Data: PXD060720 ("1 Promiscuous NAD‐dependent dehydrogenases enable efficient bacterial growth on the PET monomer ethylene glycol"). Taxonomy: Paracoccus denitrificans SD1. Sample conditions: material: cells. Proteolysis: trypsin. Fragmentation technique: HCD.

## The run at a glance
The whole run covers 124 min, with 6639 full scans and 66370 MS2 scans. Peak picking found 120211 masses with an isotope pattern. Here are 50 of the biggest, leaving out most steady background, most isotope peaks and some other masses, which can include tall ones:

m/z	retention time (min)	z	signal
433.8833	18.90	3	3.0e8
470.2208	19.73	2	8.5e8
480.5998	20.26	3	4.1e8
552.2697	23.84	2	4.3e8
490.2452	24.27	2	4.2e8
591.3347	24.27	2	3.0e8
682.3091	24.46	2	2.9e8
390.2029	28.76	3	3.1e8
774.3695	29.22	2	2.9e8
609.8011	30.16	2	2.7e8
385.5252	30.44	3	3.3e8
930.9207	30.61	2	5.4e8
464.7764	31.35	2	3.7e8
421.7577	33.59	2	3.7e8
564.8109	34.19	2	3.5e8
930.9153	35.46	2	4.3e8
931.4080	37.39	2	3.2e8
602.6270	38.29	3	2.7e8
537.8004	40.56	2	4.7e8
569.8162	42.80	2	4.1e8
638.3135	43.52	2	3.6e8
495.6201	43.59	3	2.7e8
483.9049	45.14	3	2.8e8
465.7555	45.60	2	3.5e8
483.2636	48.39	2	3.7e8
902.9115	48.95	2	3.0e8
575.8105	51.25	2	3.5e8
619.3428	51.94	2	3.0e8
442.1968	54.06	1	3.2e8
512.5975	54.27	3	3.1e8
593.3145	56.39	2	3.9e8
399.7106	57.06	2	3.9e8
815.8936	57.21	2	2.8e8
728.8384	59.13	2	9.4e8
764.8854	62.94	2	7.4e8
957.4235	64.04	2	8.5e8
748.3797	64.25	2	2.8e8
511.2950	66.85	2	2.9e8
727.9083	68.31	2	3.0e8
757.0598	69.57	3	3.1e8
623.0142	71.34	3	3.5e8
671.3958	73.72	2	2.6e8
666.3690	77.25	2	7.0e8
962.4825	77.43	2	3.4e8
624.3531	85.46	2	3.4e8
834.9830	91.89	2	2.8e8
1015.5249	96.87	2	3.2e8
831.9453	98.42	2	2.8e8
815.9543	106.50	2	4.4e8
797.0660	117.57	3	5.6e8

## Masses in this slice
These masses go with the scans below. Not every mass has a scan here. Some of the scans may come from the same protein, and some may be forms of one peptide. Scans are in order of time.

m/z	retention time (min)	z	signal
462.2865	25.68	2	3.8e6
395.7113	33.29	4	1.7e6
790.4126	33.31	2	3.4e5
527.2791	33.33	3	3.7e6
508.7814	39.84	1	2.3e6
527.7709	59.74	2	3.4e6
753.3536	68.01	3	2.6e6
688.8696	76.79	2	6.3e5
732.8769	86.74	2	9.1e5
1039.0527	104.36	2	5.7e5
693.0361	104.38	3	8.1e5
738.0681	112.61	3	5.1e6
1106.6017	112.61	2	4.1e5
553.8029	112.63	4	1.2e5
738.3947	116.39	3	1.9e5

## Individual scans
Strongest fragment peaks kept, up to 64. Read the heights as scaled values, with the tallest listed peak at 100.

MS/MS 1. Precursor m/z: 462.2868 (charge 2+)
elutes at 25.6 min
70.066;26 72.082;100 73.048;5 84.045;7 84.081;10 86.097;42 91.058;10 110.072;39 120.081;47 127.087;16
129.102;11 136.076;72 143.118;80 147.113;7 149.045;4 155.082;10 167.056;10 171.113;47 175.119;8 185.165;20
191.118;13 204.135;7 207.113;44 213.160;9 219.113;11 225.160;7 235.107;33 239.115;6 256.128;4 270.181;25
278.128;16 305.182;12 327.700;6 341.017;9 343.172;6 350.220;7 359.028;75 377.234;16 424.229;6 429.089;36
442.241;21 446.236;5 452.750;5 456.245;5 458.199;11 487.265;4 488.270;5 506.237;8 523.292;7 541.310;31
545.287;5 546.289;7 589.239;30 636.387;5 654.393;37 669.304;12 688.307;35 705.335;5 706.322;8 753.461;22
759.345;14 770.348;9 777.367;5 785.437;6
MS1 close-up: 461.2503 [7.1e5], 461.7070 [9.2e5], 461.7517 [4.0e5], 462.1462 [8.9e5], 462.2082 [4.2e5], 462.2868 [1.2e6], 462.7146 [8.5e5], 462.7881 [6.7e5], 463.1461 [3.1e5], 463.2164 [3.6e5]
Fragment ions: 147.113 is y1, 204.135 is y2, 305.182 is y3, 442.241 is y4, 541.310 is y5, 654.393 is y6, 327.700 is y6(2+), 753.461 is y7, 377.234 is y7(2+), 171.113 is b2, 270.181 is b3, 129.102 is y1-18, 424.229 is y4-18, 636.387 is y6-18, 143.118 is a2, 185.165 is internal LV-28, 213.160 is internal LV, 239.115 is internal HT, 350.220 is internal IVH, 72.082 is imm V, 84.081 is imm K-17, 86.097 is imm L/I, 110.072 is imm H
Possible identities:
1. GLVIVHTGK 0.99
From: Corrinoid adenosyltransferase (Pden_2529, A1B522)

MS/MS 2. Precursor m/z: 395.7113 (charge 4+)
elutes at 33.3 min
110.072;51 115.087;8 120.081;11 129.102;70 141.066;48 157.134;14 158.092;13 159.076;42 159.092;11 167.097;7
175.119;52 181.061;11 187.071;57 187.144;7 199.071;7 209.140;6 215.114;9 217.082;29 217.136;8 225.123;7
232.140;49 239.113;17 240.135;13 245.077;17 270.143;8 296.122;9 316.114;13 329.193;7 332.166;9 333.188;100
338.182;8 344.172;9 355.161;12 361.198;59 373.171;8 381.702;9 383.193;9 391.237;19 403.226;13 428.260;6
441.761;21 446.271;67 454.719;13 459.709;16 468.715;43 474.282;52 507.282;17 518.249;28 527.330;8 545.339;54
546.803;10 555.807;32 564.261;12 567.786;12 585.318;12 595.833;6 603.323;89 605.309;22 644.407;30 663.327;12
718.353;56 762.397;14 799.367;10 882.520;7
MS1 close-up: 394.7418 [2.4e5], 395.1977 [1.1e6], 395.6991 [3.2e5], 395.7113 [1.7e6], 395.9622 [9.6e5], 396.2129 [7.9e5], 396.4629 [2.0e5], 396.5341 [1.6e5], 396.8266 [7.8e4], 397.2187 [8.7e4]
Fragment ions: 175.119 is y1, 232.140 is y2, 333.188 is y3, 167.097 is y3(2+), 446.271 is y4, 545.339 is y5, 644.407 is y6, 391.237 is y7(2+), 882.520 is y8, 441.761 is y8(2+), 507.282 is y9(2+), 555.807 is y10(2+), 403.226 is y11(3+), 245.077 is b2, 373.171 is b3, 799.367 is b7, 468.715 is b8(2+), 518.249 is b9(2+), 567.786 is b10(2+), 158.092 is y1-17, 215.114 is y2-17, 428.260 is y4-18, 527.330 is y5-18, 546.803 is y10-18(2+), 355.161 is b3-18, 459.709 is b8-18(2+), 217.082 is a2, 141.066 is internal TG-18, 159.076 is internal TG, 239.113 is internal TH, 338.182 is internal THV, 564.261 is internal PPMTH, 663.327 is internal PPMTHV, 110.072 is imm H
Possible identities:
1. DEKPPMTHVVLTGR 0.99
From: Corrinoid adenosyltransferase (Pden_2529, A1B522)

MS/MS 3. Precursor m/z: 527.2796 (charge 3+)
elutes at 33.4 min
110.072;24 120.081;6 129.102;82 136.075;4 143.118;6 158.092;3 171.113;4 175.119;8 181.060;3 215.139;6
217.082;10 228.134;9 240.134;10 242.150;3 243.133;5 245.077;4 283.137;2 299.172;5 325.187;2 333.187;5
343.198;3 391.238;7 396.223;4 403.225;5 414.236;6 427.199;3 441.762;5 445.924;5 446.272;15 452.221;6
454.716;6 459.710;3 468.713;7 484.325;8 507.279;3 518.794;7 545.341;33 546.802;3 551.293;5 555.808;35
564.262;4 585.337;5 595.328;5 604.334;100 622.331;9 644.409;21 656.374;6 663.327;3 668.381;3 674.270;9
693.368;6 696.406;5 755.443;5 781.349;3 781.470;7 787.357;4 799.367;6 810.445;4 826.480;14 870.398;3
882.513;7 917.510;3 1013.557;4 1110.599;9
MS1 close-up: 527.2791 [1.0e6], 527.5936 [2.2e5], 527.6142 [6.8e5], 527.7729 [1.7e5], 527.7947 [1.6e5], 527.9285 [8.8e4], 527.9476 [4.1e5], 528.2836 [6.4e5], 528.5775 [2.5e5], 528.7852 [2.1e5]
The same neutral mass as scan 2, in a different charge state and at about the same time. Shared peaks include that scan's y5, y6, y7(2+), y8, y8(2+), y9(2+), y10(2+) and y11(3+).
Fragment ions: 175.119 is y1, 333.187 is y3, 446.272 is y4, 545.341 is y5, 644.409 is y6, 781.470 is y7, 391.238 is y7(2+), 882.513 is y8, 441.762 is y8(2+), 1013.557 is y9, 507.279 is y9(2+), 1110.599 is y10, 555.808 is y10(2+), 604.334 is y11(2+), 403.225 is y11(3+), 668.381 is y12(2+), 445.924 is y12(3+), 245.077 is b2, 799.367 is b7, 468.713 is b8(2+), 158.092 is y1-17, 546.802 is y10-18(2+), 595.328 is y11-18(2+), 781.349 is b7-18, 459.710 is b8-18(2+), 217.082 is a2, 215.139 is internal LT, 427.199 is internal PPMT, 564.262 is internal PPMTH, 663.327 is internal PPMTHV, 110.072 is imm H
Possible identities:
1. DEKPPMTHVVLTGR 0.99
From: Corrinoid adenosyltransferase (Pden_2529, A1B522)
Probably co-isolated: VQAVAPELAR (2+), giving 228.134 is b2, 299.172 is b3, 585.337 is y5, 656.374 is y6, 755.443 is y7, 826.480 is y8

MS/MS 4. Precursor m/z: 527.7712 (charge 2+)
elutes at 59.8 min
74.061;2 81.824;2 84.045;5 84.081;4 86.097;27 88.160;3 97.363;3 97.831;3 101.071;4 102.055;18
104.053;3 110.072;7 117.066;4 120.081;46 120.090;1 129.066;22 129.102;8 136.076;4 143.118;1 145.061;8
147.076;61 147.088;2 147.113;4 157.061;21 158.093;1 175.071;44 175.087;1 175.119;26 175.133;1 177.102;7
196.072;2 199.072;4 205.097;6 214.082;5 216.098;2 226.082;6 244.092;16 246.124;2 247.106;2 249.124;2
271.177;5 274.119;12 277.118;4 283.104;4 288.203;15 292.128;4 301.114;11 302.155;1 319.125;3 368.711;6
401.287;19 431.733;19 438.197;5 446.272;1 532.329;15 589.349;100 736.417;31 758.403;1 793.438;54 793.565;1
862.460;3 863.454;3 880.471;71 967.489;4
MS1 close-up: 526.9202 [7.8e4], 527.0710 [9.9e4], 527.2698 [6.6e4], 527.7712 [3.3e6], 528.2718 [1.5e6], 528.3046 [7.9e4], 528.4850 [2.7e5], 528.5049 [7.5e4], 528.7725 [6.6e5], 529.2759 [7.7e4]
Fragment ions: 175.119 is y1, 288.203 is y2, 401.287 is y3, 532.329 is y4, 589.349 is y5, 736.417 is y6, 368.711 is y6(2+), 793.438 is y7, 880.471 is y8, 175.071 is b2, 319.125 is b4, 158.093 is y1-17, 271.177 is y2-17, 862.460 is y8-18, 431.733 is y8-18(2+), 157.061 is b2-18, 244.092 is b3-18, 301.114 is b4-18, 147.076 is a2, 117.066 is internal SG-28, 145.061 is internal SG, 177.102 is internal GF-28, 205.097 is internal GF, 274.119 is internal SGF-18, 292.128 is internal SGF, 302.155 is internal GMI, 86.097 is imm L/I, 104.053 is imm M, 120.081 is imm F
Possible identities:
1. SSSGFGMILR 0.99
From: Corrinoid adenosyltransferase (Pden_2529, A1B522)

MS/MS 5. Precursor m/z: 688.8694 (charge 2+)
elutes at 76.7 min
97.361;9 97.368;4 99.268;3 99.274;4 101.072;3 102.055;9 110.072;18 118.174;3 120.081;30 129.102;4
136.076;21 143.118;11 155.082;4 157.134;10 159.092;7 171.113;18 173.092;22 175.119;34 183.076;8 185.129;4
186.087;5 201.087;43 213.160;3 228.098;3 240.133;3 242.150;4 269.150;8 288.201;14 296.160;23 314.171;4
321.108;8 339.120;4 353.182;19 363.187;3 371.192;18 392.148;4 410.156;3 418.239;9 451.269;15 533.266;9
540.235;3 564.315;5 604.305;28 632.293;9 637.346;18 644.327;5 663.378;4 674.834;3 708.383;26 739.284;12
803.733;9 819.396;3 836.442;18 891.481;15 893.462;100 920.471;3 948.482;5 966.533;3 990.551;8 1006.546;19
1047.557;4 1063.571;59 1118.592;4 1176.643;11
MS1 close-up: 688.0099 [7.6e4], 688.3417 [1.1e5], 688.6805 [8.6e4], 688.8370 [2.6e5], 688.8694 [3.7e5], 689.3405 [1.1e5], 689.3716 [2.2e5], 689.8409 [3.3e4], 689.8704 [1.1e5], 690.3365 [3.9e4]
Fragment ions: 175.119 is y1, 288.201 is y2, 451.269 is y3, 637.346 is y4, 708.383 is y5, 836.442 is y6, 893.462 is y7, 1006.546 is y8, 1063.571 is y9, 1176.643 is y10, 201.087 is b2, 314.171 is b3, 371.192 is b4, 183.076 is b2-18, 296.160 is b3-18, 353.182 is b4-18, 102.055 is a1, 173.092 is a2, 143.118 is internal LG-28, 157.134 is internal AL-28, 171.113 is internal LG, 185.129 is internal AL, 186.087 is internal GQ, 242.150 is internal ALG, 101.072 is imm Q, 136.076 is imm Y, 159.092 is imm W
Possible identities:
1. EALGLGQAWYIR 0.99
From: Binding-protein-dependent transport systems inner membrane component (Pden_0607, A1AZM5)

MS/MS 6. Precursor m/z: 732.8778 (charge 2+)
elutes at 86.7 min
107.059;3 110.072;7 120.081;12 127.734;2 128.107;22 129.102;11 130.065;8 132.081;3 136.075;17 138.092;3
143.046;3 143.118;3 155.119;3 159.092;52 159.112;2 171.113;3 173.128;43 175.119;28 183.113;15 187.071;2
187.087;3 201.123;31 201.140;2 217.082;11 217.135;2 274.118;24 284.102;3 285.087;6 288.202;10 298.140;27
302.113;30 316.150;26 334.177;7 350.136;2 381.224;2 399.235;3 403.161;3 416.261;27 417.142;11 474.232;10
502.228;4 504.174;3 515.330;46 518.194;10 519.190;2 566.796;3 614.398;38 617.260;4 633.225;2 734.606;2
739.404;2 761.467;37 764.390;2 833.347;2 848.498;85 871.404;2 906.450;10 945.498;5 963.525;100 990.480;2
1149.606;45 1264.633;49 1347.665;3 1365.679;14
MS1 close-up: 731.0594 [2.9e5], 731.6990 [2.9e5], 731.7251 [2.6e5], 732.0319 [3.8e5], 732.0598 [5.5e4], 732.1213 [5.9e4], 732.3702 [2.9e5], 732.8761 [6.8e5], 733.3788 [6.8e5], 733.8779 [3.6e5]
Fragment ions: 175.119 is y1, 288.202 is y2, 416.261 is y3, 515.330 is y4, 614.398 is y5, 761.467 is y6, 848.498 is y7, 963.525 is y8, 1149.606 is y9, 1264.633 is y10, 1365.679 is y11, 201.123 is b2, 316.150 is b3, 502.228 is b4, 617.260 is b5, 399.235 is y3-17, 566.796 is y9-17(2+), 1347.665 is y11-18, 183.113 is b2-18, 298.140 is b3-18, 833.347 is b7-18, 173.128 is a2, 474.232 is a4, 217.082 is internal TD, 274.118 is internal DW-28, 302.113 is internal DW, 334.177 is internal SFV, 350.136 is internal DSF, 403.161 is internal TDW, 417.142 is internal DWD, 504.174 is internal DWDS, 120.081 is imm F, 159.092 is imm W
Possible identities:
1. VTDWDSFVVQLR 0.99
From: Binding-protein-dependent transport systems inner membrane component (Pden_0607, A1AZM5)

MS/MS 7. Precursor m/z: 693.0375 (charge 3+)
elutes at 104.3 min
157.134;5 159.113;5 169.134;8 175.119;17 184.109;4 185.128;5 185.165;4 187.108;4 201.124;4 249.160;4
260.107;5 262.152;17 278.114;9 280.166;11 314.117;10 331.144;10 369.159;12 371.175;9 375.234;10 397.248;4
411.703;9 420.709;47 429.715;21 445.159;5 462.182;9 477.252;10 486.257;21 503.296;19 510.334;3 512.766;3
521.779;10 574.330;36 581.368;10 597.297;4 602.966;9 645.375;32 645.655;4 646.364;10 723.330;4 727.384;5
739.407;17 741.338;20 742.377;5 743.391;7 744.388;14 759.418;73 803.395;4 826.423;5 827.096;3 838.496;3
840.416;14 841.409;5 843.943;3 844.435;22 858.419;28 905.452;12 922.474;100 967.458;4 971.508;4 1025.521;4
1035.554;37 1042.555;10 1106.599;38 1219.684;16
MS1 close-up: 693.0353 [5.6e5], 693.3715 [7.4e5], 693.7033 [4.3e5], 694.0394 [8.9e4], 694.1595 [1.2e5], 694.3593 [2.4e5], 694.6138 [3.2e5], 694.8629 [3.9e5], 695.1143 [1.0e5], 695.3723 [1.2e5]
Fragment ions: 175.119 is y1, 262.152 is y2, 375.234 is y3, 503.296 is y4, 574.330 is y5, 645.375 is y6, 759.418 is y7, 922.474 is y8, 1035.554 is y9, 1106.599 is y10, 1219.684 is y11, 260.107 is b2, 331.144 is b3, 462.182 is b4, 858.419 is b8, 971.508 is b9, 1042.555 is b10, 742.377 is y7-17, 905.452 is y8-17, 314.117 is b3-17, 445.159 is b4-17, 741.338 is b7-18, 840.416 is b8-18, 841.409 is b8-17, 1025.521 is b10-17, 157.134 is internal LA-28, 185.128 is internal LA, 201.124 is internal VT, 278.114 is internal YN, 397.248 is internal PVTV, 510.334 is internal PVTVL, 581.368 is internal PVTVLA
Possible identities:
1. QMAMPVTVLALYNAAQISR 0.99
From: Binding-protein-dependent transport systems inner membrane component (Pden_0607, A1AZM5)

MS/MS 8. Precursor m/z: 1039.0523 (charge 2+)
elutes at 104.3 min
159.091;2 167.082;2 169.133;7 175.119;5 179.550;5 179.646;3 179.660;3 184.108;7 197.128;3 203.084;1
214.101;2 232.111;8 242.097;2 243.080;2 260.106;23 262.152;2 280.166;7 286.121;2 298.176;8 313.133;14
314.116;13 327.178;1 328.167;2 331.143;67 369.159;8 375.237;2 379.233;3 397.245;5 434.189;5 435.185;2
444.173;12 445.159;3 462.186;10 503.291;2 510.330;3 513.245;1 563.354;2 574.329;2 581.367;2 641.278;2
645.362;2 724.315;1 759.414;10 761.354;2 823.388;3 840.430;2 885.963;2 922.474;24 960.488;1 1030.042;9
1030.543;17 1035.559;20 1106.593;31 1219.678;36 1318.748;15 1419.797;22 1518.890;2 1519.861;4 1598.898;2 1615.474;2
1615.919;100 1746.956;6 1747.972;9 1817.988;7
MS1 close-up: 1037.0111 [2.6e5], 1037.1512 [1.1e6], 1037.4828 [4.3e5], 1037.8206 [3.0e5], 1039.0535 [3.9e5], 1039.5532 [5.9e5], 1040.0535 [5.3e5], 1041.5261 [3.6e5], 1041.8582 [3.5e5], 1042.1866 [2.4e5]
Same neutral mass as scan 7, at another charge and at about the same time. The peaks in common include scan 7's y4, y5, y6, y7, y8, y9, y10 and y11.
Fragment ions: 175.119 is y1, 262.152 is y2, 375.237 is y3, 503.291 is y4, 574.329 is y5, 645.362 is y6, 759.414 is y7, 922.474 is y8, 1035.559 is y9, 1106.593 is y10, 1219.678 is y11, 1318.748 is y12, 1419.797 is y13, 1615.919 is y15, 1746.956 is y16, 1817.988 is y17, 260.106 is b2, 331.143 is b3, 462.186 is b4, 1598.898 is y15-17, 242.097 is b2-18, 243.080 is b2-17, 313.133 is b3-18, 314.116 is b3-17, 444.173 is b4-18, 445.159 is b4-17, 641.278 is b6-17, 232.111 is a2, 434.189 is a4, 1030.042 is parent-18(2+), 1030.543 is parent-17(2+), 169.133 is internal PV-28, 197.128 is internal PV, 203.084 is internal MA, 280.166 is internal PVT-18, 298.176 is internal PVT, 328.167 is internal MPV, 397.245 is internal PVTV, 510.330 is internal PVTVL, 581.367 is internal PVTVLA, 1747.972 is y16 isotope
Possible identities:
1. QMAMPVTVLALYNAAQISR 0.99
From: Binding-protein-dependent transport systems inner membrane component (Pden_0607, A1AZM5)

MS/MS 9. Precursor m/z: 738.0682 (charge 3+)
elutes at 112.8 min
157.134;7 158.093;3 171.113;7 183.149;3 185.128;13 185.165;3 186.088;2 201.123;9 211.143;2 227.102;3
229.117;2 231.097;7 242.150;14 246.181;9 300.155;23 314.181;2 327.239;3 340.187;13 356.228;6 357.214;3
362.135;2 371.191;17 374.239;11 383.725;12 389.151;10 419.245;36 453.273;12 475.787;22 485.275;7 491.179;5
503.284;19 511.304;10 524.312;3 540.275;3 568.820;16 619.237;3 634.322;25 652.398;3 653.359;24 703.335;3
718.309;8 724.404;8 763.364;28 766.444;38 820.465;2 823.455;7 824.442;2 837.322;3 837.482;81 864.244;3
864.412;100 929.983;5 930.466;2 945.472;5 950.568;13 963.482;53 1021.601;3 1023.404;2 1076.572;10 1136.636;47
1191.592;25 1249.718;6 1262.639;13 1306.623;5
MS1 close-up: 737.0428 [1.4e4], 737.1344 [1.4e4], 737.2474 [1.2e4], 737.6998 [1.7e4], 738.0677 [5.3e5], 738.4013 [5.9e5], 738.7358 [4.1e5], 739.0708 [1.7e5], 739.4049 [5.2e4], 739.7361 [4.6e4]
Fragment ions: 246.181 is y2, 374.239 is y3, 503.284 is y4, 634.322 is y5, 763.364 is y6, 864.412 is y7, 963.482 is y8, 1076.572 is y9, 1191.592 is y10, 1262.639 is y11, 186.088 is b2, 314.181 is b3, 540.275 is b5, 653.359 is b6, 766.444 is b7, 383.725 is b7(2+), 837.482 is b8, 419.245 is b8(2+), 950.568 is b9, 475.787 is b9(2+), 1021.601 is b10, 511.304 is b10(2+), 1136.636 is b11, 568.820 is b11(2+), 1249.718 is b12, 356.228 is y3-18, 357.214 is y3-17, 485.275 is y4-18, 945.472 is y8-18, 820.465 is b8-17, 158.093 is a2, 157.134 is internal IA-28, 185.128 is internal IA, 201.123 is internal VT, 227.102 is internal PE, 229.117 is internal DL, 231.097 is internal TE, 300.155 is internal LAD, 340.187 is internal PEL, 362.135 is internal TEM, 371.191 is internal ALAD, 389.151 is internal MEQ, 453.273 is internal PELI, 491.179 is internal TEME
Possible identities:
1. NAKPELIALADLVTEMEQVK 0.99
From: Corrinoid adenosyltransferase (Pden_2529, A1B522)

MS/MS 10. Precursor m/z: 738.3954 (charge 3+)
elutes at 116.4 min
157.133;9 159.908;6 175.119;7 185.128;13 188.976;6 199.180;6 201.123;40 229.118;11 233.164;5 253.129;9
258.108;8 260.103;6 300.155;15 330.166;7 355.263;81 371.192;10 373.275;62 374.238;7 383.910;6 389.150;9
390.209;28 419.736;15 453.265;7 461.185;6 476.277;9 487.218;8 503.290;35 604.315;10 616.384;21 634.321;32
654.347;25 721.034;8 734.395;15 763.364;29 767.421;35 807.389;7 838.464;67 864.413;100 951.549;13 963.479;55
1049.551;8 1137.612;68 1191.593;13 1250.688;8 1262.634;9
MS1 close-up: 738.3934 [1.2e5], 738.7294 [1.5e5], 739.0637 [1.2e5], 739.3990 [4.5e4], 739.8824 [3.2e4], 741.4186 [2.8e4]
Compared with scan 9, this peptide measures about 0.98 Da heavier. The peaks in common include scan 9's y3, y5, y6, y7, y8, y10 and y11. Shifted by that mass, divided by the ion's charge: scan 9's b6 to 654.347, b7 to 767.421, b8 to 838.464, b8(2+) to 419.736, b9 to 951.549.
Fragment ions: 374.238 is y3, 634.321 is y5, 763.364 is y6, 864.413 is y7, 963.479 is y8, 1191.593 is y10, 1262.634 is y11, 654.347 is b6, 767.421 is b7, 838.464 is b8, 419.736 is b8(2+), 951.549 is b9, 476.277 is b9(2+), 1137.612 is b11, 1250.688 is b12, 157.133 is internal IA-28, 185.128 is internal IA, 201.123 is internal VT, 229.118 is internal DL, 258.108 is internal EQ, 300.155 is internal LAD, 330.166 is internal VTE, 371.192 is internal ALAD, 389.150 is internal MEQ
Possible identities:
1. N[Deamidated]AKPELIALADLVTEMEQVK 0.95
From: Corrinoid adenosyltransferase (Pden_2529, A1B522)

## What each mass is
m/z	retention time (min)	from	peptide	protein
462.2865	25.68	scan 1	GLVIVHTGK	Corrinoid adenosyltransferase (A1B522)
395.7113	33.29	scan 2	DEKPPMTHVVLTGR	Corrinoid adenosyltransferase (A1B522)
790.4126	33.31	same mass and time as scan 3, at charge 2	DEKPPMTHVVLTGR	Corrinoid adenosyltransferase (A1B522)
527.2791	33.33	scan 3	DEKPPMTHVVLTGR	Corrinoid adenosyltransferase (A1B522)
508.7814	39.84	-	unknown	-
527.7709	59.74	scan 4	SSSGFGMILR	Corrinoid adenosyltransferase (A1B522)
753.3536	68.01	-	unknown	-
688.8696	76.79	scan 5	EALGLGQAWYIR	Binding-protein-dependent transport systems inner membrane component (A1AZM5)
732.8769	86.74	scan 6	VTDWDSFVVQLR	Binding-protein-dependent transport systems inner membrane component (A1AZM5)
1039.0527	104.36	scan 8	QMAMPVTVLALYNAAQISR	Binding-protein-dependent transport systems inner membrane component (A1AZM5)
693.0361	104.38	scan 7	QMAMPVTVLALYNAAQISR	Binding-protein-dependent transport systems inner membrane component (A1AZM5)
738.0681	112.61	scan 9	NAKPELIALADLVTEMEQVK	Corrinoid adenosyltransferase (A1B522)
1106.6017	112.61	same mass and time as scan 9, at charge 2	NAKPELIALADLVTEMEQVK	Corrinoid adenosyltransferase (A1B522)
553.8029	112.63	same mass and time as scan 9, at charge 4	NAKPELIALADLVTEMEQVK	Corrinoid adenosyltransferase (A1B522)
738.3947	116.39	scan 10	N[Deamidated]AKPELIALADLVTEMEQVK	Corrinoid adenosyltransferase (A1B522)

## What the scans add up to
- Scans 1, 2, 3, 4, 9 and 10: 4 peptides of Corrinoid adenosyltransferase (Pden_2529, A1B522). These scans cover residues 32-40, 45-54 and 155-188 of its 203 residues.
- Scans 5, 6, 7 and 8: 3 peptides of Binding-protein-dependent transport systems inner membrane component (Pden_0607, A1AZM5). These scans cover residues 52-63 and 189-219 of its 335 residues.